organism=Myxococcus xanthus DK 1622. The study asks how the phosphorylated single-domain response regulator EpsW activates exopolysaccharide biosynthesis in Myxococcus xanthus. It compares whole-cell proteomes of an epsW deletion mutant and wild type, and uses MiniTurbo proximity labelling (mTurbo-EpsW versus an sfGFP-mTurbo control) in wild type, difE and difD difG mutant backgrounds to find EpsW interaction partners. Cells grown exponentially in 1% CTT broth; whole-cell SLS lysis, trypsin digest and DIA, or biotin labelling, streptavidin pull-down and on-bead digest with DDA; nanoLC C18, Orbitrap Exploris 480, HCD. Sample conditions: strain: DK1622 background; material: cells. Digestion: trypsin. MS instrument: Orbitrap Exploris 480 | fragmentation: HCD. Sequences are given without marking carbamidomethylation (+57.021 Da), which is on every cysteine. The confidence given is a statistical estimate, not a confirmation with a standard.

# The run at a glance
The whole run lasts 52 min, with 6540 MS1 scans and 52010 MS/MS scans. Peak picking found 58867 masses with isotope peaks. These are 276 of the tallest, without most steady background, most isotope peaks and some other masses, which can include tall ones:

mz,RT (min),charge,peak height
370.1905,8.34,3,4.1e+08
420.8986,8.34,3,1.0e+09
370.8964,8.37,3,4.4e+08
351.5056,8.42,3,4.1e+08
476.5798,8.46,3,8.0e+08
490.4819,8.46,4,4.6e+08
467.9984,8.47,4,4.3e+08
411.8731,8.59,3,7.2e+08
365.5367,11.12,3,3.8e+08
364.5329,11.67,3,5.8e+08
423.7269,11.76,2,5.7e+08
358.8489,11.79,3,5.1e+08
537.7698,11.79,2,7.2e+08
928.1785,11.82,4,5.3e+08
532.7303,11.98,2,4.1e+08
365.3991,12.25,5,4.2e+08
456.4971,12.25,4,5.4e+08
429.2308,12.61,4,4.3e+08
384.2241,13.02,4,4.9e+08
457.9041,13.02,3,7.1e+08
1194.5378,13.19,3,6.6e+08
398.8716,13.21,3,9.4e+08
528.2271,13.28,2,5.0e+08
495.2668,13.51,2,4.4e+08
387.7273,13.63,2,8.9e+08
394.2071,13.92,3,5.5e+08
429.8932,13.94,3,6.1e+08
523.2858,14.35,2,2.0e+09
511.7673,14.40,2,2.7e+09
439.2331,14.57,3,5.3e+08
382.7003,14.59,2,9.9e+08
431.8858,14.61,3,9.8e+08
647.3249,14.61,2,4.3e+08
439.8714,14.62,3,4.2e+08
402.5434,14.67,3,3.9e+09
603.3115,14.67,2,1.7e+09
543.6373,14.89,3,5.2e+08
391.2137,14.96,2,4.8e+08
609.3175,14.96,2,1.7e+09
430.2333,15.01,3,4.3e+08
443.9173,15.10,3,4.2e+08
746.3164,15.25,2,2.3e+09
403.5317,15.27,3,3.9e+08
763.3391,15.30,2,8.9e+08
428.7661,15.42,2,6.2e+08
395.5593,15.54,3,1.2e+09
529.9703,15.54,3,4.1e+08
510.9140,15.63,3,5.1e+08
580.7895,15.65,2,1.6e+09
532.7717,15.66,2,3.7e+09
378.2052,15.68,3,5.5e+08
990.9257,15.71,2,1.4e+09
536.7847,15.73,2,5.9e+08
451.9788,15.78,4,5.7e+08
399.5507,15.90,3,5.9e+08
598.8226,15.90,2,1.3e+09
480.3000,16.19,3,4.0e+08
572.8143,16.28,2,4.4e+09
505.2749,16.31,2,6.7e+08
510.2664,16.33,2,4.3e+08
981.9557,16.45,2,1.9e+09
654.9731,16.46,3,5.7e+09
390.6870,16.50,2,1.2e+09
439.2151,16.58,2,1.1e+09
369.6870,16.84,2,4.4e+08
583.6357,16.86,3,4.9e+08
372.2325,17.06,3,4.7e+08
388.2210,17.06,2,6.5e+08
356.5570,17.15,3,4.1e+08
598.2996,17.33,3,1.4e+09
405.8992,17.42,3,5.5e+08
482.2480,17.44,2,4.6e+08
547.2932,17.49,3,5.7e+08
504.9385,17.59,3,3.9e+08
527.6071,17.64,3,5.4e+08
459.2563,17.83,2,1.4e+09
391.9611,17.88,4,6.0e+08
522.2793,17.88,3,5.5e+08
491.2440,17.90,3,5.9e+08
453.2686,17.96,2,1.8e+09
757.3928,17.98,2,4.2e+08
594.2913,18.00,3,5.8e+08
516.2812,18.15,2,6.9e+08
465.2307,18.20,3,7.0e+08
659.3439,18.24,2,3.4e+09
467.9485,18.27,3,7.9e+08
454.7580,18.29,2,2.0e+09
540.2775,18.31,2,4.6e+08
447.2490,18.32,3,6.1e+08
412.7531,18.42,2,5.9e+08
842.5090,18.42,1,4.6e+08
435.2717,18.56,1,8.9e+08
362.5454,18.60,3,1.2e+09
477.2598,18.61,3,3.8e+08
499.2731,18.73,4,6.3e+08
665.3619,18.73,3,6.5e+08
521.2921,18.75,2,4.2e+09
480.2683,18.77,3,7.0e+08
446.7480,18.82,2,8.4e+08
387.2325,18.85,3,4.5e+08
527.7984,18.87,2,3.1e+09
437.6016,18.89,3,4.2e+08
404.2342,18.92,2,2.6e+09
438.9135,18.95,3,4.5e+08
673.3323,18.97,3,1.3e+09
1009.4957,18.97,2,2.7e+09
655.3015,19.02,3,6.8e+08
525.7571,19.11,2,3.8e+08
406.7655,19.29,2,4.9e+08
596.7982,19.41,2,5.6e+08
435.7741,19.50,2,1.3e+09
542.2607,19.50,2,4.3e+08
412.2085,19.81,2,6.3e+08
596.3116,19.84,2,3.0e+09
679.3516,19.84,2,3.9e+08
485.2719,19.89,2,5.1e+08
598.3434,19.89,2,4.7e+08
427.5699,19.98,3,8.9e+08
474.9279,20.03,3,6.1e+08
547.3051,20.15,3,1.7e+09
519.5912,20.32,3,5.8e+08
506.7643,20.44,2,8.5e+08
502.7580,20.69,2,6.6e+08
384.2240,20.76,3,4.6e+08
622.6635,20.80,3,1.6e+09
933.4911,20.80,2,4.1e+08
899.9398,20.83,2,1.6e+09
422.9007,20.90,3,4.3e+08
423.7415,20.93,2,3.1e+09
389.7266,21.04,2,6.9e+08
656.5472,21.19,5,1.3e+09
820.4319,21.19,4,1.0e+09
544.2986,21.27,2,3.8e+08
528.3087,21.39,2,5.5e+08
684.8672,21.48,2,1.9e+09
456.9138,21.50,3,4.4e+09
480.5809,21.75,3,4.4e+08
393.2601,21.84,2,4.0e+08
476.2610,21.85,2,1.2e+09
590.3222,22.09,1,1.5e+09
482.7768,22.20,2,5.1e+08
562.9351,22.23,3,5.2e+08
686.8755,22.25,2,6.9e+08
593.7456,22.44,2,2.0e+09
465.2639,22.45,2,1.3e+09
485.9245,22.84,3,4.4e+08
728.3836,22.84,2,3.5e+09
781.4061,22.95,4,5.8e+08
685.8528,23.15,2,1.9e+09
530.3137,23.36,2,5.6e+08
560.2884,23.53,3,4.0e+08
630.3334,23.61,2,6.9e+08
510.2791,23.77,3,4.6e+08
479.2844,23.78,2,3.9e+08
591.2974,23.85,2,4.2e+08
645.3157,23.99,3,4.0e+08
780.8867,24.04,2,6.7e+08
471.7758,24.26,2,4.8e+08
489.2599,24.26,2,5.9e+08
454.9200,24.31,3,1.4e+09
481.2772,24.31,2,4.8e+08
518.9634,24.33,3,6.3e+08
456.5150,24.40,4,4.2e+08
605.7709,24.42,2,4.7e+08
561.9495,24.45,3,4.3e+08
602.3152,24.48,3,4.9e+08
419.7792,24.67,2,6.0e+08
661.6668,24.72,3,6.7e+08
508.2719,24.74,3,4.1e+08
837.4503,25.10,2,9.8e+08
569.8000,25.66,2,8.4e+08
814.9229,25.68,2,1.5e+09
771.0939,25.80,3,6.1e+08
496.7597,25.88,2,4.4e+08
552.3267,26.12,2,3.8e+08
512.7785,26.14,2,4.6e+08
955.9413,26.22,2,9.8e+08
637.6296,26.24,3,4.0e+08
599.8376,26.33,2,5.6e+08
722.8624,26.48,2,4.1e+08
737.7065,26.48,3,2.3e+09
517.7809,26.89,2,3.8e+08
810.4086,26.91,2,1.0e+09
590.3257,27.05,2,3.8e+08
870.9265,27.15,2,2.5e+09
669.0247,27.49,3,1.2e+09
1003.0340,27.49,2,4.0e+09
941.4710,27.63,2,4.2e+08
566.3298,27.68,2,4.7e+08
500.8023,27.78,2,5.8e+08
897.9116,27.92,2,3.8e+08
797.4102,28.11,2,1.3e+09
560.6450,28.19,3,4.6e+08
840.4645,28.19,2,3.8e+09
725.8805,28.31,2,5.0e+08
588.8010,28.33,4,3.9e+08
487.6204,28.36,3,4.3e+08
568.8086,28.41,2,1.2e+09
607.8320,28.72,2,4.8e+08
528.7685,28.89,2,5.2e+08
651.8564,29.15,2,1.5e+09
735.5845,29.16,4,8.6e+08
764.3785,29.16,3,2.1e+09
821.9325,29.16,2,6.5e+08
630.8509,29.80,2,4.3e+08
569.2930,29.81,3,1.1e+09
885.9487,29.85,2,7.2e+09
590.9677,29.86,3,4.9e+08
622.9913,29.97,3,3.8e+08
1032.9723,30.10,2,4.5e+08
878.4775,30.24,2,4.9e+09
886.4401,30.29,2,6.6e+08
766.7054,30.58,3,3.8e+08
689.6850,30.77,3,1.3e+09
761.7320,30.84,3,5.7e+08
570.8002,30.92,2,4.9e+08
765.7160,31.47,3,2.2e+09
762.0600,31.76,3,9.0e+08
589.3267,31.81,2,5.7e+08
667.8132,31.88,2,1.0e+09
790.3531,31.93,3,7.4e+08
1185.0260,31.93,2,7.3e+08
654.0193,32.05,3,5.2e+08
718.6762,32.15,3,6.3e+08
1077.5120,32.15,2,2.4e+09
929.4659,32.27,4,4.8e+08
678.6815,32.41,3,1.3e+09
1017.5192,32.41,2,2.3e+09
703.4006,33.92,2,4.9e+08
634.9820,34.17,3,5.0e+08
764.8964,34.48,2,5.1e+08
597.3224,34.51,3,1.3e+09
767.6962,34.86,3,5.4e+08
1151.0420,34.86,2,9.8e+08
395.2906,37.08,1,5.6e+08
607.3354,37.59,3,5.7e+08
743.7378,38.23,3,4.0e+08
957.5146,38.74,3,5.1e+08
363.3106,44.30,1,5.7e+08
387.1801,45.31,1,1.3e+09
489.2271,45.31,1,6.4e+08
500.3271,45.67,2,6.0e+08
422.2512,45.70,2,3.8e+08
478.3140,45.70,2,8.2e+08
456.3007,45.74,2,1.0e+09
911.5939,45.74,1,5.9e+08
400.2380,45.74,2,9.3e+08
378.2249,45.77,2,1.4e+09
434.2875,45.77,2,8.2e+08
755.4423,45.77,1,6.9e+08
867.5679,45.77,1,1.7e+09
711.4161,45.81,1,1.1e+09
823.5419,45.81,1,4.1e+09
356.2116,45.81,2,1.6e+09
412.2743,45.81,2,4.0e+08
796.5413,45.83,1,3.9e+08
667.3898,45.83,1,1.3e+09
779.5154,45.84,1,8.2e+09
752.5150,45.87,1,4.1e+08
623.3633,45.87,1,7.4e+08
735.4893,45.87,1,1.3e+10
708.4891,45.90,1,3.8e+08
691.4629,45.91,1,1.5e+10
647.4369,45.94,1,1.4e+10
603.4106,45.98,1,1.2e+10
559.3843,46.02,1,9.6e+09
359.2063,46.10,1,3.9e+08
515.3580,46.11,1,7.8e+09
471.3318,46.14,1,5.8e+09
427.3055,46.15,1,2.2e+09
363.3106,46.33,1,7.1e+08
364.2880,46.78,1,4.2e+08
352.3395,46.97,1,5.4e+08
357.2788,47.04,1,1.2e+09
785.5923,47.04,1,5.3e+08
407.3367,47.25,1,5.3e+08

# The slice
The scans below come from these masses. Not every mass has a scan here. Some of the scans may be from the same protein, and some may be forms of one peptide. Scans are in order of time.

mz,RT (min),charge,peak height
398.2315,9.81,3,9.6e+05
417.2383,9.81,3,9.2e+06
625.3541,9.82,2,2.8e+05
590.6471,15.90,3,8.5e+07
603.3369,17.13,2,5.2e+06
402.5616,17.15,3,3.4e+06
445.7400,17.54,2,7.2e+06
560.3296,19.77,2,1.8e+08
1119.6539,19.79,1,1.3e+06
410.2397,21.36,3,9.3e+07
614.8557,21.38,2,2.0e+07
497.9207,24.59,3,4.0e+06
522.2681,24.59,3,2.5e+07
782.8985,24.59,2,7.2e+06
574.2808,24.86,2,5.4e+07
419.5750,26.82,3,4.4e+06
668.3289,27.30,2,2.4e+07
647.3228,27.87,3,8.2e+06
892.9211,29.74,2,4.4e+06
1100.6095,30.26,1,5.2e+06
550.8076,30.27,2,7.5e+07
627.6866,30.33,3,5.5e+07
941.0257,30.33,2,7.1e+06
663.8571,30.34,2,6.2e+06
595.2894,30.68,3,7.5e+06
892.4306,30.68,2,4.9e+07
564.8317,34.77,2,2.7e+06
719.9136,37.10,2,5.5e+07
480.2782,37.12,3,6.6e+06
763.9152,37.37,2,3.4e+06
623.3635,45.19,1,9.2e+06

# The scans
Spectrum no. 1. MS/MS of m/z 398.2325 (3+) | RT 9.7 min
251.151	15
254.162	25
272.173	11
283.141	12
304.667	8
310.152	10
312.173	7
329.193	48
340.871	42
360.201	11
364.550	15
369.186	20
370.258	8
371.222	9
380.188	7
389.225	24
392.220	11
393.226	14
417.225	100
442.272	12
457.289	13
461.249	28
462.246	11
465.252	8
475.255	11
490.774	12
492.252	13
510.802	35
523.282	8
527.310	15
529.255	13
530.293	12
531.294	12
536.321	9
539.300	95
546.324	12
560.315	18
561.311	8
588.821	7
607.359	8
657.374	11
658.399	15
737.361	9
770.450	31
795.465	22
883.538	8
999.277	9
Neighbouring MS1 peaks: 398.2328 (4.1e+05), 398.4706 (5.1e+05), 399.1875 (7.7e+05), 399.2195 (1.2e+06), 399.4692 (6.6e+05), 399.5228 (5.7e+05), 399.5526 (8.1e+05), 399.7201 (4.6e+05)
Matched peaks:
- 272.173: y2
- 329.193: y3
- 457.289: y4
- 657.374: y6
- 770.450: y7
- 883.538: y8
- 442.272: y8++
- 510.802: y9++
- 340.871: y9+++
- 546.324: y10++
- 364.550: y10+++
- 310.152: b3
- 536.321: b5
- 607.359: b6
- 254.162: y2-H2O
Peptide: TAHILAEKGPR
Confidence in the match: near certain
Protein: Pyruvate carboxylase (pyc, Q1D5L2)

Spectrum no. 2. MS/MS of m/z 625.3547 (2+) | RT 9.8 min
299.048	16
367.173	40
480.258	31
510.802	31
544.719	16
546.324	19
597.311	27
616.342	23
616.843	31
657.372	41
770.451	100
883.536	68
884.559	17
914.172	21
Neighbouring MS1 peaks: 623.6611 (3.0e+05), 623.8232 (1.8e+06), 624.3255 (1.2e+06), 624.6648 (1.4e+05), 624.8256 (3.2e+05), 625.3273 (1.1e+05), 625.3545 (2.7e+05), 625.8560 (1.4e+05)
Relative to scan 1, the neutral mass is about 57.02 Da heavier. The two peak together, so the shorter may have broken off the longer in the ion source. The peaks in common include scan 1's y6, y7, y8, y9++ and y10++. Moved by the same mass: scan 1's b3 to 367.173 (b4 here).
Matched peaks:
- 657.372: y6
- 770.451: y7
- 883.536: y8
- 510.802: y9++
- 546.324: y10++
- 367.173: b4
- 480.258: b5
- 616.843: precursor-NH3++
Peptide: GTAHILAEKGPR
Confidence in the match: very likely
Protein: Pyruvate carboxylase (pyc, Q1D5L2)

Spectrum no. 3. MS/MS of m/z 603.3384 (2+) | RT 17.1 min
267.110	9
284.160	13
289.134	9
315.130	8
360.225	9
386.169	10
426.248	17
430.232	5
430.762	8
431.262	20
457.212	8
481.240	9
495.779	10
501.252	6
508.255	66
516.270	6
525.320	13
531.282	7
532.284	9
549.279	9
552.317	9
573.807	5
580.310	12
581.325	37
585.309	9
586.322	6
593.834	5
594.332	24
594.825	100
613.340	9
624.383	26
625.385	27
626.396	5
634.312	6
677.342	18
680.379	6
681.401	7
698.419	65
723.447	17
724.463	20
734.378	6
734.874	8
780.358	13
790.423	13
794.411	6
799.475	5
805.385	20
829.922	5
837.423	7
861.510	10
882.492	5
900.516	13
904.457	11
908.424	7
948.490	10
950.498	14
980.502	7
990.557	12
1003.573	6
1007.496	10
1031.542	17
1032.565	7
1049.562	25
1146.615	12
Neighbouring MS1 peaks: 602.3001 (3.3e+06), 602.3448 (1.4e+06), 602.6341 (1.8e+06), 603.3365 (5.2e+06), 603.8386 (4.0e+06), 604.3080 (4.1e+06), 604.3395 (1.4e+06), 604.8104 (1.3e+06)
Matched peaks:
- 508.255: y4
- 837.423: y7
- 950.498: y8
- 1049.562: y9
- 698.419: b6
- 799.475: b7
- 900.516: b8
- 1031.542: b9
- 289.134: y2-NH3
- 681.401: b6-NH3
- 882.492: b8-H2O
- 594.332: precursor-H2O++
- 594.825: precursor-NH3++
Peptide: RVLLTDTTMR
Confidence in the match: near certain
Protein: Pyruvate carboxylase (pyc, Q1D5L2)
Further peaks fit a co-eluting peptide: TLEHVVVGPPR/2 at m/z 602.35, with y4 426.248, b4 481.240, b5 580.310, y6 624.383, y7 723.447

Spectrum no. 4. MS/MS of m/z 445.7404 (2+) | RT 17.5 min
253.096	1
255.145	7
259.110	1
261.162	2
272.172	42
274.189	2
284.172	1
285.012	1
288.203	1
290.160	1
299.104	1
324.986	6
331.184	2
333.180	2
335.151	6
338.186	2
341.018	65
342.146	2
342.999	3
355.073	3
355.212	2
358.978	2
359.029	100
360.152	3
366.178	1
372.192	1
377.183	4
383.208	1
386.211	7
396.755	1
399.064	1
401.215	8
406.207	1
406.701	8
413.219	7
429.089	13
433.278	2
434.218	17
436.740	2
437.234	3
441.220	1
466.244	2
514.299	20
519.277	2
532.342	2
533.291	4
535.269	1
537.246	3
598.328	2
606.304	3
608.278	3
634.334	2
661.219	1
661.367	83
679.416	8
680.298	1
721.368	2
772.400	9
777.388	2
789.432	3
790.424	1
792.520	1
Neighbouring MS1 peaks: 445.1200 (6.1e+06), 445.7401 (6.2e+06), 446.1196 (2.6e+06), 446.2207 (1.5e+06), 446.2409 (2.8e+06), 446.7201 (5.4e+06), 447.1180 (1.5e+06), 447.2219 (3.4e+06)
Matched peaks:
- 272.172: y2
- 401.215: y3
- 514.299: y4
- 661.367: y5
- 331.184: y5++
- 789.432: y6
- 377.183: b3
- 255.145: y2-NH3
- 383.208: y3-H2O
- 772.400: y6-NH3
- 386.211: y6-H2O++
- 360.152: b3-NH3
- 436.740: precursor-H2O++
Peptide: TQFLEPR
Confidence in the match: near certain
Protein: Pyruvate carboxylase (pyc, Q1D5L2)

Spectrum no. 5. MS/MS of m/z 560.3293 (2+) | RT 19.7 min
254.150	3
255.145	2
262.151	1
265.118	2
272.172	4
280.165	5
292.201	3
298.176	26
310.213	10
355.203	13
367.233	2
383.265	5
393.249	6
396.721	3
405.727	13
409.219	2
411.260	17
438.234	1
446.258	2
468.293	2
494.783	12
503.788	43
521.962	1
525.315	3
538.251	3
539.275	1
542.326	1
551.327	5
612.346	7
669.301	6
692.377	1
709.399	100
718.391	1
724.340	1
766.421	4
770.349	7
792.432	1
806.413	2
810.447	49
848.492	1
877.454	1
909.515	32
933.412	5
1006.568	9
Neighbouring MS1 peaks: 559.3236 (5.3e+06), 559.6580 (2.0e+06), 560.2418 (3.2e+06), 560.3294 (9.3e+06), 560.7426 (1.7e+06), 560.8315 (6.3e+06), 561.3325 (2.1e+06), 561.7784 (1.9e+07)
Matched peaks:
- 272.172: y2
- 468.293: y4
- 525.315: y5
- 612.346: y6
- 709.399: y7
- 355.203: y7++
- 810.447: y8
- 405.727: y8++
- 909.515: y9
- 1006.568: y10
- 503.788: y10++
- 310.213: b3
- 411.260: b4
- 848.492: b9
- 255.145: y2-NH3
- 692.377: y7-NH3
- 792.432: y8-H2O
- 396.721: y8-H2O++
- 446.258: y9-H2O++
- 494.783: y10-H2O++
- 292.201: b3-H2O
- 393.249: b4-H2O
- 383.265: a4
- 551.327: precursor-H2O++
- 254.150: int GPV
- 280.165: int PVT-H2O
- 298.176: int PVT
- 438.234: int PSGPV
Peptide: LPVTPSGPVPR
Confidence in the match: near certain
Protein: Pyruvate carboxylase (pyc, Q1D5L2)
Further peaks fit a co-eluting peptide: GEYTMEFSR/2 at m/z 560.24, with y2 262.151, y3 409.219, y5 669.301, y6 770.349, y7 933.412

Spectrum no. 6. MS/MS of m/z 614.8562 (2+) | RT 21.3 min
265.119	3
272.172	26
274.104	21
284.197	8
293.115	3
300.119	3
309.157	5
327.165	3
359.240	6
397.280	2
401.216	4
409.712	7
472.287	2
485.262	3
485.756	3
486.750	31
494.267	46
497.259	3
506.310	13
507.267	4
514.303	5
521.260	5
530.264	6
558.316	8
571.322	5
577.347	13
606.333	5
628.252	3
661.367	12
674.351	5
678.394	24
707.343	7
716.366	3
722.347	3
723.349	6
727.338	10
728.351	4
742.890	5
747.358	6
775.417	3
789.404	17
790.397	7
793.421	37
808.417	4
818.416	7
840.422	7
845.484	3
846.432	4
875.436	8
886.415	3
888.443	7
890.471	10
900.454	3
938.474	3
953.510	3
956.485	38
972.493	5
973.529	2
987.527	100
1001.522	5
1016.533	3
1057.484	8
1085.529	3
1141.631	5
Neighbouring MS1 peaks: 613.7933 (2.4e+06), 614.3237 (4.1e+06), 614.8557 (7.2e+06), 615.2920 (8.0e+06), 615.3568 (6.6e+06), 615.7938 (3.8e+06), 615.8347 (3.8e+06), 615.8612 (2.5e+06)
Relative to scan 4, this peptide measures about 338.23 Da heavier. Recurring here: that scan's y2, y3, y4 and y5.
Matched peaks:
- 272.172: y2
- 401.216: y3
- 514.303: y4
- 661.367: y5
- 890.471: y7
- 987.527: y8
- 494.267: y8++
- 558.316: y9++
- 485.262: y8-H2O++
- 485.756: y8-NH3++
- 309.157: int PTQ-H2O
- 327.165: int PTQ
- 716.366: int PTQFLE
Peptide: LKPTQFLEPR
Confidence in the match: near certain
Protein: Pyruvate carboxylase (pyc, Q1D5L2)
Further peaks fit a co-eluting peptide: STHSTNVLLVDDSPTVR/3 at m/z 614.32, with y4 472.287, y6 674.351, b7 727.338, b8 840.422, y8 888.443, b9 953.510, y9 1001.522

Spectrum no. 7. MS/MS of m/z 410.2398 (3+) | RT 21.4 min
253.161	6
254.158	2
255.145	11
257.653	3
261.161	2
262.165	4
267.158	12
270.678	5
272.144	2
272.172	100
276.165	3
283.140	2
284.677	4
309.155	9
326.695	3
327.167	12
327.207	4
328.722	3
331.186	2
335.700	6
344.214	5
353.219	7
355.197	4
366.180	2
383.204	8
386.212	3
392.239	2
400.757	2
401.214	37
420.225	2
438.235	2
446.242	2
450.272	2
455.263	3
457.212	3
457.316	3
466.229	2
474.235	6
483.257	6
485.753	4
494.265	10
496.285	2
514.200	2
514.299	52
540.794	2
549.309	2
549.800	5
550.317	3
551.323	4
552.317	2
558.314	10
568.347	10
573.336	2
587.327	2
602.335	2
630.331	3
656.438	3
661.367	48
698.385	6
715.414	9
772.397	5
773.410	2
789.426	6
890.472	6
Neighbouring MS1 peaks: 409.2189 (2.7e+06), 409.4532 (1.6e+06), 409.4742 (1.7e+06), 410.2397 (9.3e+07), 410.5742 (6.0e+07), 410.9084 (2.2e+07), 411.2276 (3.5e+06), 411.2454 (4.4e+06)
Same neutral mass as scan 6, in a different charge state and at about the same time. Recurring here: scan 6's y2, y3, y4, y5, y7, y8++ and y9++.
Matched peaks:
- 272.172: y2
- 401.214: y3
- 514.299: y4
- 257.653: y4++
- 661.367: y5
- 331.186: y5++
- 789.426: y6
- 890.472: y7
- 494.265: y8++
- 558.314: y9++
- 568.347: b5
- 284.677: b5++
- 715.414: b6
- 255.145: y2-NH3
- 383.204: y3-H2O
- 496.285: y4-H2O
- 772.397: y6-NH3
- 386.212: y6-H2O++
- 485.753: y8-NH3++
- 549.309: y9-H2O++
- 549.800: y9-NH3++
- 551.323: b5-NH3
- 276.165: b5-NH3++
- 698.385: b6-NH3
- 261.161: int FL
- 309.155: int PTQ-H2O
- 327.167: int PTQ
- 455.263: int KPTQ
- 474.235: int PTQF
Peptide: LKPTQFLEPR
Confidence in the match: near certain
Protein: Pyruvate carboxylase (pyc, Q1D5L2)

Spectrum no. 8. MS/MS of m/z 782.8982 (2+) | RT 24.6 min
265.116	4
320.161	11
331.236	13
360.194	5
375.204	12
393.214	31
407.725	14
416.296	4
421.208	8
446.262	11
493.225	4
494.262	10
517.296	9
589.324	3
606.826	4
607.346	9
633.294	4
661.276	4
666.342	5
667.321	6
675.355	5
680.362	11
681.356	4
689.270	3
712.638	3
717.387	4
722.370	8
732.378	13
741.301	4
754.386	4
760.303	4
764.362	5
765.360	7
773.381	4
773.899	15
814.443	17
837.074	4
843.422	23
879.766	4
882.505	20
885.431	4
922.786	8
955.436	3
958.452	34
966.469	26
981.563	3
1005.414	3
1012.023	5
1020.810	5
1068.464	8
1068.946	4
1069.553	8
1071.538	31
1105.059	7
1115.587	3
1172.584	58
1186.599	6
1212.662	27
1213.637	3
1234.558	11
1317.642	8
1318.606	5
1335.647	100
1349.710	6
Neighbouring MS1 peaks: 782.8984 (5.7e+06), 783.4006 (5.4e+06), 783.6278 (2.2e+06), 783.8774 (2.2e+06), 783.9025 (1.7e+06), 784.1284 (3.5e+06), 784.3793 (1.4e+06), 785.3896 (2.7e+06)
Matched peaks:
- 331.236: y3
- 446.262: y4
- 517.296: y5
- 680.362: y6
- 843.422: y7
- 958.452: y8
- 1071.538: y9
- 1172.584: y10
- 1335.647: y11
- 732.378: y12++
- 393.214: b3
- 494.262: b4
- 607.346: b5
- 722.370: b6
- 885.431: b7
- 1234.558: b10
- 1317.642: y11-H2O
- 1318.606: y11-NH3
- 375.204: b3-H2O
- 773.899: precursor-H2O++
- 265.116: int YT
Peptide: TKYTLDYYADLAK
Confidence in the match: near certain
Protein: Pyruvate carboxylase (pyc, Q1D5L2)
Further peaks fit a co-eluting peptide: AYMEGAHYANGEFIQVHPTSIPGEDKLR/4 at m/z 783.38, with y3 416.296, y6 717.387, y7 814.443, y11 1212.662, y12 1349.710

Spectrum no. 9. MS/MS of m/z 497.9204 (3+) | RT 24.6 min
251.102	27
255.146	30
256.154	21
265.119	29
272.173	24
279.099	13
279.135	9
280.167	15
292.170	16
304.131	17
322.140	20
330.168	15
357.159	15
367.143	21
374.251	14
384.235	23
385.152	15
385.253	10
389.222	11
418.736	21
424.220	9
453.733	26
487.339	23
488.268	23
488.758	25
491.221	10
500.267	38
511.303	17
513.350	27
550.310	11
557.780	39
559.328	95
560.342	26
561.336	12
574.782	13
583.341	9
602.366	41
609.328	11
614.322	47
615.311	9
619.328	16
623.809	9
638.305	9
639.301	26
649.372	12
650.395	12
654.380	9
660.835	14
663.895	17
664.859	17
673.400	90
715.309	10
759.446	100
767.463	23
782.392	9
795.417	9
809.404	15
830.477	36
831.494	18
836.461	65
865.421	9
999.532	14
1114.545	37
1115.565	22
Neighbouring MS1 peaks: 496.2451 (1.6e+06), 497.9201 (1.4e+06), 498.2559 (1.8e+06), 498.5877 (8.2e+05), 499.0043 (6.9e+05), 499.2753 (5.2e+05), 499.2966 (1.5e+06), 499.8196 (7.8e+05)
Matched peaks:
- 374.251: y3
- 487.339: y4
- 602.366: y5
- 673.400: y6
- 836.461: y7
- 418.736: y7++
- 999.532: y8
- 500.267: y8++
- 1114.545: y9
- 557.780: y9++
- 614.322: y10++
- 265.119: b2
- 330.168: int TLD
Peptide: YTLDYYADLAKR
Confidence in the match: near certain
Protein: Pyruvate carboxylase (pyc, Q1D5L2)

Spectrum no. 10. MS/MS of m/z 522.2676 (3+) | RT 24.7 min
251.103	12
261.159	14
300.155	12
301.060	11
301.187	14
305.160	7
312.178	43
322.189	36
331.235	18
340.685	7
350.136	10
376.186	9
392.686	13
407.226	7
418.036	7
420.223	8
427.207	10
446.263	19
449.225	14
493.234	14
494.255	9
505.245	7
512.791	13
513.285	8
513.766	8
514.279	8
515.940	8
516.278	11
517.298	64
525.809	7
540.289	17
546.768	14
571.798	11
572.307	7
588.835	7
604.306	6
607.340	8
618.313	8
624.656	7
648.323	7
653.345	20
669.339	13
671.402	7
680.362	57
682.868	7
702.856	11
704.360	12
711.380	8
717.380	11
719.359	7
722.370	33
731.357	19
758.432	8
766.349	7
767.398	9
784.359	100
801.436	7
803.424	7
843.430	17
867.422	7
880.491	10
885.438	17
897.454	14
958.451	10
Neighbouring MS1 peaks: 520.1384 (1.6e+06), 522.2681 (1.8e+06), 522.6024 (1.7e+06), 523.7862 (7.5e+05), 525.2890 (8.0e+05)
Same neutral mass as scan 8, in a different charge state and at about the same time. Recurring here: scan 8's b6, b7, y3, y4, y5, y6, y7 and y8.
Matched peaks:
- 331.235: y3
- 446.263: y4
- 517.298: y5
- 680.362: y6
- 340.685: y6++
- 843.430: y7
- 958.451: y8
- 494.255: b4
- 607.340: b5
- 722.370: b6
- 885.438: b7
- 376.186: b3-NH3
- 704.360: b6-H2O
- 867.422: b7-H2O
- 300.155: int ADL
- 350.136: int YAD
Peptide: TKYTLDYYADLAK
Confidence in the match: near certain
Protein: Pyruvate carboxylase (pyc, Q1D5L2)

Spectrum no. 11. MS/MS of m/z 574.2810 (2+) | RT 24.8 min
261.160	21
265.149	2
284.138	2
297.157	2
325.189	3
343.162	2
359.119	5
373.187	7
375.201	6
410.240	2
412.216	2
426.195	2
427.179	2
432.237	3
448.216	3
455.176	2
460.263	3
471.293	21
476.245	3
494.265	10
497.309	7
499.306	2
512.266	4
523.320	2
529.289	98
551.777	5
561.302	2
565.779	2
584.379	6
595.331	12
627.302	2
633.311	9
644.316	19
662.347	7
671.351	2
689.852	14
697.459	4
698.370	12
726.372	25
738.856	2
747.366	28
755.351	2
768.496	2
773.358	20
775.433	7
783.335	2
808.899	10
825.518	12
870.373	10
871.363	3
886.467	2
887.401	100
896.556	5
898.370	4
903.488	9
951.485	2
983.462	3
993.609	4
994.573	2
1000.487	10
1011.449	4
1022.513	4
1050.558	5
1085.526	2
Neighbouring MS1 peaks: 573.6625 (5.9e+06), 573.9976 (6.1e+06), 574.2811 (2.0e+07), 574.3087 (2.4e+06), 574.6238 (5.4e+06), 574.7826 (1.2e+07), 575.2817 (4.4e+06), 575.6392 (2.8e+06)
Matched peaks:
- 432.237: y3
- 529.289: y4
- 265.149: y4++
- 644.316: y5
- 773.358: y6
- 887.401: y7
- 1000.487: y8
- 261.160: b2
- 375.201: b3
- 512.266: y4-NH3
- 755.351: y6-H2O
- 870.373: y7-NH3
- 983.462: y8-NH3
- 284.138: int PW
- 359.119: int NED
Peptide: FLNEDPWAR
Confidence in the match: near certain
Protein: Pyruvate carboxylase (pyc, Q1D5L2)
Further peaks fit a co-eluting peptide: VRPAGGGMPAGALLPQVK/3 at m/z 573.66, with y4 471.293, y5 584.379, b7 595.331, y6 697.459, b8 726.372, y7 768.496, y8 825.518, y9 896.556, b11 951.485, y10 993.609

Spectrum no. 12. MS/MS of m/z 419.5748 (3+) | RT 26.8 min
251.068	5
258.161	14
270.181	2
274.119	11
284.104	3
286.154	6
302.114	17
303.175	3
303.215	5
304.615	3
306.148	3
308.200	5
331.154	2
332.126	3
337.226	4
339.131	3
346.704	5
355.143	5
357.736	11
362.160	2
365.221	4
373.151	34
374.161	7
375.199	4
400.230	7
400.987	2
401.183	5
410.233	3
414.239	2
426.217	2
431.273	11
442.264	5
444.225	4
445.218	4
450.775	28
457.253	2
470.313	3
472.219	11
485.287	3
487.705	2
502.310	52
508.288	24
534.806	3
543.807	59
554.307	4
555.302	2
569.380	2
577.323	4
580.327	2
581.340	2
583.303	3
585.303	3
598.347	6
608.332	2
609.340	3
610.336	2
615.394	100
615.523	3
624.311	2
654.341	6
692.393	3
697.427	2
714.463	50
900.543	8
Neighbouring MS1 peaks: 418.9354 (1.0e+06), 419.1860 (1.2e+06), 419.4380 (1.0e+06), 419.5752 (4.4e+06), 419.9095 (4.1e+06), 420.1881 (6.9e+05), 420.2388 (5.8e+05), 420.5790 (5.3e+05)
Matched peaks:
- 303.215: y2
- 431.273: y3
- 502.310: y4
- 615.394: y5
- 308.200: y5++
- 714.463: y6
- 357.736: y6++
- 900.543: y7
- 450.775: y7++
- 508.288: y8++
- 543.807: y9++
- 485.287: y4-NH3
- 442.264: y7-NH3++
- 534.806: y9-H2O++
- 624.311: b6-H2O
- 258.161: int WV-CO
- 274.119: int DW-CO
- 286.154: int WV
- 302.114: int DW
- 373.151: int ADW
- 401.183: int DWV
- 472.219: int ADWV
Peptide: GLADWVLAQKR
Confidence in the match: near certain
Protein: Pyruvate carboxylase (pyc, Q1D5L2)

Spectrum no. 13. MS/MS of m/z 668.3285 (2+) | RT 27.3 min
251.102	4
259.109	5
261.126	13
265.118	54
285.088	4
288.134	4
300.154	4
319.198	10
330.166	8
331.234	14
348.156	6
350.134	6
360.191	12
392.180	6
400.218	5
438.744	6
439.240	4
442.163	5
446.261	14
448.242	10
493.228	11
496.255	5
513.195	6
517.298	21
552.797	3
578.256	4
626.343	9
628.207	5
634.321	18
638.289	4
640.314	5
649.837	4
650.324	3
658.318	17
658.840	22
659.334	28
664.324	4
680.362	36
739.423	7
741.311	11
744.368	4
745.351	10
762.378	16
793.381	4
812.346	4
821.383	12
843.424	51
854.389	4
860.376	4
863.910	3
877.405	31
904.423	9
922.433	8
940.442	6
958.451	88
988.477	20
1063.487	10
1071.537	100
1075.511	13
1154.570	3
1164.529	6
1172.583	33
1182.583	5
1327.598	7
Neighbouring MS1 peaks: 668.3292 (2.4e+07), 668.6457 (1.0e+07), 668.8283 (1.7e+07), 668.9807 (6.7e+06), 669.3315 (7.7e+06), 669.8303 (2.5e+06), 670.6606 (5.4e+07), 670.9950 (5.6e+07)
Against scan 9, the neutral mass is about 156.10 Da lighter. Recurring here: that scan's b2. Shifted by that mass: scan 9's y4 to 331.234 (y3 here), y5 to 446.261 (y4 here), y6 to 517.298 (y5 here), y7 to 680.362 (y6 here), y8 to 843.424 (y7 here).
Matched peaks:
- 331.234: y3
- 446.261: y4
- 517.298: y5
- 680.362: y6
- 843.424: y7
- 958.451: y8
- 1071.537: y9
- 1172.583: y10
- 265.118: b2
- 493.228: b4
- 940.442: y8-H2O
- 1154.570: y10-H2O
- 360.191: b3-H2O
- 300.154: int ADL
- 330.166: int TLD
- 350.134: int YAD
- 392.180: int LDY
- 442.163: int DYY
- 513.195: int DYYA
Peptide: YTLDYYADLAK
Confidence in the match: near certain
Protein: Pyruvate carboxylase (pyc, Q1D5L2)
Further peaks fit a co-eluting peptide: EFGDKVYTWDQWEATK/3 at m/z 668.31, with y3 319.198, y4 448.242, y5 634.321, y6 762.378, y7 877.405, y8 1063.487, y9 1164.529, y10 1327.598

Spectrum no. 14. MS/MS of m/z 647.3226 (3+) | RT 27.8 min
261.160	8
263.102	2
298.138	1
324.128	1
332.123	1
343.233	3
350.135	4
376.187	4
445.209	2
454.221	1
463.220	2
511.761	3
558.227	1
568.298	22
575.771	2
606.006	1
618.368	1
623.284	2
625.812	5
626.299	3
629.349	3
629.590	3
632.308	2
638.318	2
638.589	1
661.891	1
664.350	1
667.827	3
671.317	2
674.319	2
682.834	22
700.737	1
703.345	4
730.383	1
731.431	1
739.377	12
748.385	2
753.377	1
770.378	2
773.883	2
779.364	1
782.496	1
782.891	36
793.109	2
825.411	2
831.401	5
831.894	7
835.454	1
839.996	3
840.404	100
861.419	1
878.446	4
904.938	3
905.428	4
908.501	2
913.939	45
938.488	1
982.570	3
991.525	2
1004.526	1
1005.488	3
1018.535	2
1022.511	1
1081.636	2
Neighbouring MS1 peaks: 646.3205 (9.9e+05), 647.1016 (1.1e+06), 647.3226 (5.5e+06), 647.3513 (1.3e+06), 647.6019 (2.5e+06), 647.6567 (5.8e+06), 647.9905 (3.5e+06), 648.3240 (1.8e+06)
Matched peaks:
- 618.368: y5
- 878.446: y7
- 1022.511: y9
- 511.761: y9++
- 568.298: y10++
- 625.812: y11++
- 682.834: y12++
- 739.377: y13++
- 782.891: y14++
- 840.404: y15++
- 913.939: y16++
- 261.160: b2
- 376.187: b3
- 463.220: b4
- 730.383: y6-NH3
- 861.419: y7-NH3
- 1005.488: y9-NH3
- 674.319: y12-NH3++
- 773.883: y14-H2O++
- 831.401: y15-H2O++
- 831.894: y15-NH3++
- 904.938: y16-H2O++
- 905.428: y16-NH3++
- 445.209: b4-H2O
- 263.102: int FD
- 332.123: int FDS-H2O
- 350.135: int FDS
Peptide: IFDSLNDLGSMEVSTRR
Confidence in the match: near certain
Protein: Pyruvate carboxylase (pyc, Q1D5L2)
Further peaks fit a co-eluting peptide: AHDYALVHQDIAAVVEASRPVPVK/4 at m/z 647.10, with b3 324.128, y3 343.233, b5 558.227, b6 671.317, y9 982.570, y10 1081.636

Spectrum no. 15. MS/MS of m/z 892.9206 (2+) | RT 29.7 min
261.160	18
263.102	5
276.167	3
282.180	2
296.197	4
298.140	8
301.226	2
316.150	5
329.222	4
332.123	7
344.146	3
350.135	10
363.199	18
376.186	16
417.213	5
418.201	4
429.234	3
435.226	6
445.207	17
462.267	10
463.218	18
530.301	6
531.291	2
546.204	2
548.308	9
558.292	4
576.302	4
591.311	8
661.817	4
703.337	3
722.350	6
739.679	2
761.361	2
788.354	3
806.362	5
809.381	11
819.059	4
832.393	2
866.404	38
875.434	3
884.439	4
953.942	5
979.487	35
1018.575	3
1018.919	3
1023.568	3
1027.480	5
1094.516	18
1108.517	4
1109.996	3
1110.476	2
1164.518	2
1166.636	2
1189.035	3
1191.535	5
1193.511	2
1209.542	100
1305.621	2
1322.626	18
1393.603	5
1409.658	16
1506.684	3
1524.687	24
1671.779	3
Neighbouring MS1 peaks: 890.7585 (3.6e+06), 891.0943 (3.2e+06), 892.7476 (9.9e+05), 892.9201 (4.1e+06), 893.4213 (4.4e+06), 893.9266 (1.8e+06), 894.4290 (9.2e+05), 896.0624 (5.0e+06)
Relative to scan 14, the neutral mass is about 155.12 Da lighter. The peaks in common include that scan's b2, b3 and b4. Moved by the same mass, divided by the ion's charge: that scan's y13++ to 661.817 (y12++ here).
Matched peaks:
- 276.167: y2
- 363.199: y3
- 462.267: y4
- 591.311: y5
- 722.350: y6
- 809.381: y7
- 866.404: y8
- 979.487: y9
- 1094.516: y10
- 1209.542: y11
- 1322.626: y12
- 661.817: y12++
- 1409.658: y13
- 1524.687: y14
- 261.160: b2
- 376.186: b3
- 463.218: b4
- 576.302: b5
- 806.362: b7
- 1191.535: y11-H2O
- 1506.684: y14-H2O
- 445.207: b4-H2O
- 558.292: b5-H2O
- 788.354: b7-H2O
- 435.226: a4
- 548.308: a5
- 263.102: int FD
- 298.140: int DSL-H2O
- 316.150: int DSL
- 332.123: int FDS-H2O
- 344.146: int LN[+0.9840]D
- 350.135: int FDS
Peptide: IFDSLN[+0.9840]DLGSMEVSTR
Confidence in the match: near certain
Protein: Pyruvate carboxylase (pyc, Q1D5L2)

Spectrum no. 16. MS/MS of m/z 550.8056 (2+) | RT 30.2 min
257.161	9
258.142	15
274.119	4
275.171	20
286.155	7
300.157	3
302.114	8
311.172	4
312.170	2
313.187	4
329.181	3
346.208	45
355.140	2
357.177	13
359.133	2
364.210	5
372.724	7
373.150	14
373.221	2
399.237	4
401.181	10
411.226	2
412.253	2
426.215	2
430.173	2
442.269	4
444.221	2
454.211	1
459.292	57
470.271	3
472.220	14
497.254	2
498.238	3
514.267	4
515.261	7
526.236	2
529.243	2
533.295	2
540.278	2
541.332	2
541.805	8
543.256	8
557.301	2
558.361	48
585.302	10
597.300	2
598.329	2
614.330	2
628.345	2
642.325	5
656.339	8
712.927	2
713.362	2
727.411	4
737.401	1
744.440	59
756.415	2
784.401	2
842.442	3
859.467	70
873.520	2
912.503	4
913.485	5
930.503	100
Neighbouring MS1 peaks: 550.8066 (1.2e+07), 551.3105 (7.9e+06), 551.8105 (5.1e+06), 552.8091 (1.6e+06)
Against scan 12, the neutral mass is about 156.11 Da lighter. Shifted by that mass: scan 12's y3 to 275.171 (y2 here), y4 to 346.208 (y3 here), y5 to 459.292 (y4 here), y6 to 558.361 (y5 here), y7 to 744.440 (y6 here).
Matched peaks:
- 275.171: y2
- 346.208: y3
- 459.292: y4
- 558.361: y5
- 744.440: y6
- 372.724: y6++
- 859.467: y7
- 930.503: y8
- 357.177: b4
- 543.256: b5
- 642.325: b6
- 257.161: y2-H2O
- 258.142: y2-NH3
- 329.181: y3-NH3
- 442.269: y4-NH3
- 541.332: y5-NH3
- 727.411: y6-NH3
- 364.210: y6-NH3++
- 842.442: y7-NH3
- 913.485: y8-NH3
- 737.401: b7-H2O
- 515.261: a5
- 614.330: a6
- 541.805: precursor-H2O++
- 274.119: int DW-CO
- 286.155: int WV
- 300.157: int LAD
- 302.114: int DW
- 313.187: int LAQ
- 373.150: int ADW
- 399.237: int WVL
- 401.181: int DWV
- 412.253: int VLAQ
- 472.220: int ADWV
- 514.267: int DWVL
Peptide: GLADWVLAQK
Confidence in the match: very likely
Protein: Pyruvate carboxylase (pyc, Q1D5L2)

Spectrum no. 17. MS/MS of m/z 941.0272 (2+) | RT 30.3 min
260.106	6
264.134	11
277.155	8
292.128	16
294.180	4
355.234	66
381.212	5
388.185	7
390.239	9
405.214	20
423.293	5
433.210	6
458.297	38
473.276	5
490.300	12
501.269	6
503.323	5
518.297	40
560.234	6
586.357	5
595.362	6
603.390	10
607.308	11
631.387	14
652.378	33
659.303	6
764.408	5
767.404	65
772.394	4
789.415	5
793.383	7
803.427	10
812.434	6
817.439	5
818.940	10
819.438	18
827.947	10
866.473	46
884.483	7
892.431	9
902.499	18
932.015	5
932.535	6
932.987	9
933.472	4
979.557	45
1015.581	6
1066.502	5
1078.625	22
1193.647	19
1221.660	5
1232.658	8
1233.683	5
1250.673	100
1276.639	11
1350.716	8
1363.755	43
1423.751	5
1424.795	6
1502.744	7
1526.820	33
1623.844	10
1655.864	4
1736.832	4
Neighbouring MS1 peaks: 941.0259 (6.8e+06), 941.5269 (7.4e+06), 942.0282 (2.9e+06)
Matched peaks:
- 458.297: y4
- 595.362: y5
- 652.378: y6
- 767.404: y7
- 866.473: y8
- 979.557: y9
- 1078.625: y10
- 1193.647: y11
- 1250.673: y12
- 1363.755: y13
- 1526.820: y14
- 827.947: y15++
- 884.483: y16++
- 355.234: b3
- 518.297: b4
- 631.387: b5
- 803.427: b7
- 902.499: b8
- 1015.581: b9
- 1423.751: b13
- 1232.658: y12-H2O
- 818.940: y15-H2O++
- 819.438: y15-NH3++
- 501.269: b4-NH3
- 490.300: a4
- 603.390: a5
- 932.015: precursor-H2O++
- 264.134: int QY-CO
- 277.155: int YL
- 292.128: int QY
- 405.214: int LQY
Peptide: LLQYLGDVIVN[+0.9840]GHPTIK
Confidence in the match: near certain
Protein: Pyruvate carboxylase (pyc, Q1D5L2)

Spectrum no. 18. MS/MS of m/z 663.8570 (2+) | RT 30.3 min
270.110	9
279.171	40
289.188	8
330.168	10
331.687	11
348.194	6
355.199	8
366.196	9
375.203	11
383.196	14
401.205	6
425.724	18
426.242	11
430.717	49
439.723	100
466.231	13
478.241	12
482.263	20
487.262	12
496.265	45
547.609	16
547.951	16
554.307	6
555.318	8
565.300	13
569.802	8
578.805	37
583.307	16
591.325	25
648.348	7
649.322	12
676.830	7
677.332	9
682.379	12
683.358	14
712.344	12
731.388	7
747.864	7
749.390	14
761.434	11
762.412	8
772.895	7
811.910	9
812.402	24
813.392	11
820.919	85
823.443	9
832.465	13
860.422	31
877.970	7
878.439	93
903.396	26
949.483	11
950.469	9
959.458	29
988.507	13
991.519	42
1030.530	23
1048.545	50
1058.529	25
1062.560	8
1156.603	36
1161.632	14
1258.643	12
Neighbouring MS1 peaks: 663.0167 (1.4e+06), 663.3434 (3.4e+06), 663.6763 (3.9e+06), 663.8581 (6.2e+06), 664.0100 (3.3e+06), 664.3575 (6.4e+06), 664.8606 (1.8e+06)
Matched peaks:
- 279.171: y2
- 988.507: y9
- 1156.603: y11
- 578.805: y11++
- 648.348: b7
- 761.434: b8
- 832.465: b9
- 1048.545: b11
- 1161.632: b12
- 569.802: y11-H2O++
- 1030.530: b11-H2O
Peptide: VAPATAHLASELF
Confidence in the match: near certain
Protein: Pyruvate carboxylase (pyc, Q1D5L2)

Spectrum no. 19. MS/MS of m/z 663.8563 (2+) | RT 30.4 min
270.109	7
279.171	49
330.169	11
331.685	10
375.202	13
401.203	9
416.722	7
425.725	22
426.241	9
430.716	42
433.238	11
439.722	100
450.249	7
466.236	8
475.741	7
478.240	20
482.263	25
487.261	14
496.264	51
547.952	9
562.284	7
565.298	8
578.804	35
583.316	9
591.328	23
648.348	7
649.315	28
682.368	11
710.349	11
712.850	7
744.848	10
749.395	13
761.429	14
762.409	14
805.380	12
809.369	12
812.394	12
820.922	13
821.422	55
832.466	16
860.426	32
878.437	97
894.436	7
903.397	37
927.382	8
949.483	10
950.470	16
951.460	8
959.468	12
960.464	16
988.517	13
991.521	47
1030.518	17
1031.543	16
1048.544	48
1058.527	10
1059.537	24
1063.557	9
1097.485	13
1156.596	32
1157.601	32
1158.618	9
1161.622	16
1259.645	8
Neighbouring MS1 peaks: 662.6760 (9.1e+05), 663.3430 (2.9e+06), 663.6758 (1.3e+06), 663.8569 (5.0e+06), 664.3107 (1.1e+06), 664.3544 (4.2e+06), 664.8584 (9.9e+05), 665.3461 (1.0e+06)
Same precursor as scan 18 and at about the same time. Recurring here: that scan's b8, b9, b11, b12, y2, y9, y11 and y11++.
Matched peaks:
- 279.171: y2
- 988.517: y9
- 1059.537: y10
- 1156.596: y11
- 578.804: y11++
- 648.348: b7
- 761.429: b8
- 832.466: b9
- 1048.544: b11
- 1161.622: b12
- 1030.518: b11-H2O
- 330.169: int SEL
- 401.203: int LASE
- 478.240: int PATAH
- 591.328: int PATAHL
- 1157.601: y11 isotope
Peptide: VAPATAHLASELF
Confidence in the match: near certain
Protein: Pyruvate carboxylase (pyc, Q1D5L2)

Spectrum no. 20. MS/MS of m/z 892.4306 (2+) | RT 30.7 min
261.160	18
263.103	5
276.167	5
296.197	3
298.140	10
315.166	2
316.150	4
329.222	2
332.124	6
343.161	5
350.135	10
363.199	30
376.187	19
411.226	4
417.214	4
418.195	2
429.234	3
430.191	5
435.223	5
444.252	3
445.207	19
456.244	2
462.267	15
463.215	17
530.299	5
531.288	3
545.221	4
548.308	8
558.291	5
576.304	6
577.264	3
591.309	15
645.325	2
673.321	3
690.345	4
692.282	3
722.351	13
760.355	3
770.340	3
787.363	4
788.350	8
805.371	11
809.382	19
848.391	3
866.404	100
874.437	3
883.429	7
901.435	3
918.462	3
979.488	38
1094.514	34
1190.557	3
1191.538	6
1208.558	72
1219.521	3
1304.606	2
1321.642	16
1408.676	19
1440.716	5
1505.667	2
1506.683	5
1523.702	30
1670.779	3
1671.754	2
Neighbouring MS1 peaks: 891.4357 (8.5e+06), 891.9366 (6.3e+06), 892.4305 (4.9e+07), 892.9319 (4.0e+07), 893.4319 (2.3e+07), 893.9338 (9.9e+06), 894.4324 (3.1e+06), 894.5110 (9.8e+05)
Relative to scan 15, the neutral mass is about 0.98 Da lighter. Recurring here: that scan's y3, y4, y5, y6, y7, y8, y9 and y10. Shifted by that mass: scan 15's b7 to 805.371, y11 to 1208.558, y12 to 1321.642, y13 to 1408.676, y14 to 1523.702.
Matched peaks:
- 276.167: y2
- 363.199: y3
- 462.267: y4
- 591.309: y5
- 722.351: y6
- 809.382: y7
- 866.404: y8
- 979.488: y9
- 1094.514: y10
- 1208.558: y11
- 1321.642: y12
- 1408.676: y13
- 1523.702: y14
- 1670.779: y15
- 261.160: b2
- 376.187: b3
- 463.215: b4
- 576.304: b5
- 690.345: b6
- 805.371: b7
- 918.462: b8
- 444.252: y4-H2O
- 848.391: y8-H2O
- 1190.557: y11-H2O
- 1191.538: y11-NH3
- 1506.683: y14-NH3
- 445.207: b4-H2O
- 558.291: b5-H2O
- 673.321: b6-NH3
- 787.363: b7-H2O
- 788.350: b7-NH3
- 901.435: b8-NH3
- 435.223: a4
- 548.308: a5
- 883.429: precursor-H2O++
- 263.103: int FD
- 298.140: int DSL-H2O
- 315.166: int SLN
- 316.150: int DSL
- 332.124: int FDS-H2O
- 343.161: int LND
- 350.135: int FDS
- 430.191: int DSLN
- 456.244: int LNDL
Peptide: IFDSLNDLGSMEVSTR
Confidence in the match: near certain
Protein: Pyruvate carboxylase (pyc, Q1D5L2)

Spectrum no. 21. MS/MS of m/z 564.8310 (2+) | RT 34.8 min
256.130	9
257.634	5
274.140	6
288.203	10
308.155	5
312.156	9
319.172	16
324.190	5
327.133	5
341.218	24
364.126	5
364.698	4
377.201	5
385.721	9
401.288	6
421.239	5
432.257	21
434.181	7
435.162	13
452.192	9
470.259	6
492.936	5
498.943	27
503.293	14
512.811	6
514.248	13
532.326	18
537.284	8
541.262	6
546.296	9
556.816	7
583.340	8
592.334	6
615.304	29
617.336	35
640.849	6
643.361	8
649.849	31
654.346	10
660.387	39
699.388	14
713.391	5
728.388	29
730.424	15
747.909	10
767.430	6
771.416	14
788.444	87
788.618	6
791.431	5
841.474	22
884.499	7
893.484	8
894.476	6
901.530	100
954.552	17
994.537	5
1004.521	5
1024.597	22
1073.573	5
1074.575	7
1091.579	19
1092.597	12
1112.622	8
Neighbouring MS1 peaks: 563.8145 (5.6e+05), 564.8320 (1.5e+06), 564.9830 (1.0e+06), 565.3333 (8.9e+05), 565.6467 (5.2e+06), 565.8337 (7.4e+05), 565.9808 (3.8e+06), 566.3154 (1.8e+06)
Matched peaks:
- 288.203: y2
- 401.288: y3
- 532.326: y4
- 660.387: y5
- 788.444: y6
- 901.530: y7
- 341.218: b3
- 728.388: b6
- 954.552: b8
- 643.361: y5-NH3
- 771.416: y6-NH3
- 884.499: y7-NH3
- 324.190: b3-NH3
Peptide: NLLQQMLLR
Confidence in the match: near certain
Protein: Pyruvate carboxylase (pyc, Q1D5L2)

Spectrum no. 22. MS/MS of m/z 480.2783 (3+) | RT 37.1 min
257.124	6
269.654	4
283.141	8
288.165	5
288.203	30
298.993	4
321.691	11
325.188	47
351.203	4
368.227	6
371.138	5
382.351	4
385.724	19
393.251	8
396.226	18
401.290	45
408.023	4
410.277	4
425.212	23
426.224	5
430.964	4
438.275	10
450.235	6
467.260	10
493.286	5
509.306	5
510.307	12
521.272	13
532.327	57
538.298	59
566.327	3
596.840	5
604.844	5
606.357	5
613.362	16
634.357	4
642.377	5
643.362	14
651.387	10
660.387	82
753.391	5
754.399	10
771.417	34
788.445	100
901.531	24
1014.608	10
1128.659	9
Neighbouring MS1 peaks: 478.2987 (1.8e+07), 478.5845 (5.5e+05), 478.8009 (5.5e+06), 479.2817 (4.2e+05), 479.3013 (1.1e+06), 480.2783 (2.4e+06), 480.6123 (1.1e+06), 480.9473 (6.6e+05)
Compared with scan 21, this peptide measures about 310.17 Da heavier. Recurring here: that scan's y2, y3, y4, y5, y6 and y7. Moved by the same mass: scan 21's b3 to 651.387 (b7 here).
Matched peaks:
- 288.203: y2
- 401.290: y3
- 532.327: y4
- 660.387: y5
- 788.445: y6
- 901.531: y7
- 1014.608: y8
- 1128.659: y9
- 613.362: y10++
- 425.212: b5
- 538.298: b6
- 651.387: b7
- 643.362: y5-NH3
- 771.417: y6-NH3
- 604.844: y10-NH3++
- 521.272: b6-NH3
- 634.357: b7-NH3
- 510.307: a6
- 257.124: int QQ
- 283.141: int APN
- 325.188: int PNL
- 396.226: int APNL
- 566.327: int PNLLQ
Peptide: AAAPNLLQQMLLR
Confidence in the match: near certain
Protein: Pyruvate carboxylase (pyc, Q1D5L2)

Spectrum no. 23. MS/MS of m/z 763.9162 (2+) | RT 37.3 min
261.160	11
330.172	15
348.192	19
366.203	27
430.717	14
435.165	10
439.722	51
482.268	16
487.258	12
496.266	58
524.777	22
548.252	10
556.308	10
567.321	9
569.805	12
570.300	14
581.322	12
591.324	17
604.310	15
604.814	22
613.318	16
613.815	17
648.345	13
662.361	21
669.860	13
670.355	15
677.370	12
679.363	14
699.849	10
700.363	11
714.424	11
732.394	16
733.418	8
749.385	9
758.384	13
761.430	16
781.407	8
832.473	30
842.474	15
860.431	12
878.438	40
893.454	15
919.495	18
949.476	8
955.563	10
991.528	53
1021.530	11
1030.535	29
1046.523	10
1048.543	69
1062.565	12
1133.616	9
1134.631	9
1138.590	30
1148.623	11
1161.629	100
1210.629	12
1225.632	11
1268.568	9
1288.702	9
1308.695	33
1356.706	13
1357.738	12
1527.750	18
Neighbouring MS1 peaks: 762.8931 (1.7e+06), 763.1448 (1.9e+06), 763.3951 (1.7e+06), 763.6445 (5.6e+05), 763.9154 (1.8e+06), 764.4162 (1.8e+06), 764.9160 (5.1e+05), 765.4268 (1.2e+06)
Compared with scan 18, the neutral mass is about 200.12 Da heavier. Recurring here: that scan's b7, b8, b9, b11 and b12. Moved by the same mass: scan 18's y11 to 1356.706 (y13 here).
Matched peaks:
- 366.203: y3
- 1356.706: y13
- 648.345: b7
- 761.430: b8
- 832.473: b9
- 919.495: b10
- 1048.543: b11
- 524.777: b11++
- 1161.629: b12
- 581.322: b12++
- 1308.695: b13
- 348.192: y3-H2O
- 669.860: y13-H2O++
- 1030.535: b11-H2O
- 591.324: int PATAHL
Peptide: VAPATAHLASELFSL
Confidence in the match: near certain
Protein: Pyruvate carboxylase (pyc, Q1D5L2)

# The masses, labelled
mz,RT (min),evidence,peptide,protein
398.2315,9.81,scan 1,TAHILAEKGPR,pyc
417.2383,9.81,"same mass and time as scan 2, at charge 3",GTAHILAEKGPR,pyc
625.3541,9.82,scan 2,GTAHILAEKGPR,pyc
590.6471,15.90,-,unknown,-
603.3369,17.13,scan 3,RVLLTDTTMR,pyc
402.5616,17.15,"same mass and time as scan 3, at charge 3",RVLLTDTTMR,pyc
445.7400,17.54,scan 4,TQFLEPR,pyc
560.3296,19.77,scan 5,LPVTPSGPVPR,pyc
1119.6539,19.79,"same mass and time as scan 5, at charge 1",LPVTPSGPVPR,pyc
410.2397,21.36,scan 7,LKPTQFLEPR,pyc
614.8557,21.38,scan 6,LKPTQFLEPR,pyc
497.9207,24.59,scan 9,YTLDYYADLAKR,pyc
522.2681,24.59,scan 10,TKYTLDYYADLAK,pyc
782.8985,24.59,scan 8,TKYTLDYYADLAK,pyc
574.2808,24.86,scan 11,FLNEDPWAR,pyc
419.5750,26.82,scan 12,GLADWVLAQKR,pyc
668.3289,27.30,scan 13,YTLDYYADLAK,pyc
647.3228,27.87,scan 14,IFDSLNDLGSMEVSTRR,pyc
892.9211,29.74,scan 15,IFDSLN[+0.9840]DLGSMEVSTR,pyc
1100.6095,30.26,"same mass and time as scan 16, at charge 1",GLADWVLAQK,pyc
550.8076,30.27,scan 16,GLADWVLAQK,pyc
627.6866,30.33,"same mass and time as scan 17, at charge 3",LLQYLGDVIVN[+0.9840]GHPTIK,pyc
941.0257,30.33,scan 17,LLQYLGDVIVN[+0.9840]GHPTIK,pyc
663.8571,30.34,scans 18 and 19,VAPATAHLASELF,pyc
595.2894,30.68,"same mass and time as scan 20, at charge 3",IFDSLNDLGSMEVSTR,pyc
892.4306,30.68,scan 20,IFDSLNDLGSMEVSTR,pyc
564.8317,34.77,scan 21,NLLQQMLLR,pyc
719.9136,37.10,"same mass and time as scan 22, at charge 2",AAAPNLLQQMLLR,pyc
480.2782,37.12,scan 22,AAAPNLLQQMLLR,pyc
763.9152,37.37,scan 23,VAPATAHLASELFSL,pyc
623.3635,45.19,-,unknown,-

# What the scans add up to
- Scans 1, 2, 3, 4, 5, 6, 7, 8, 9, 10, 11, 12, 13, 14, 15, 16, 17, 18, 19, 20, 21, 22 and 23: 19 peptides of Pyruvate carboxylase (pyc, Q1D5L2). These scans cover residues 474-490, 495-547, 566-580, 594-602, 608-620, 652-668 and 692-705 of its 1164 residues.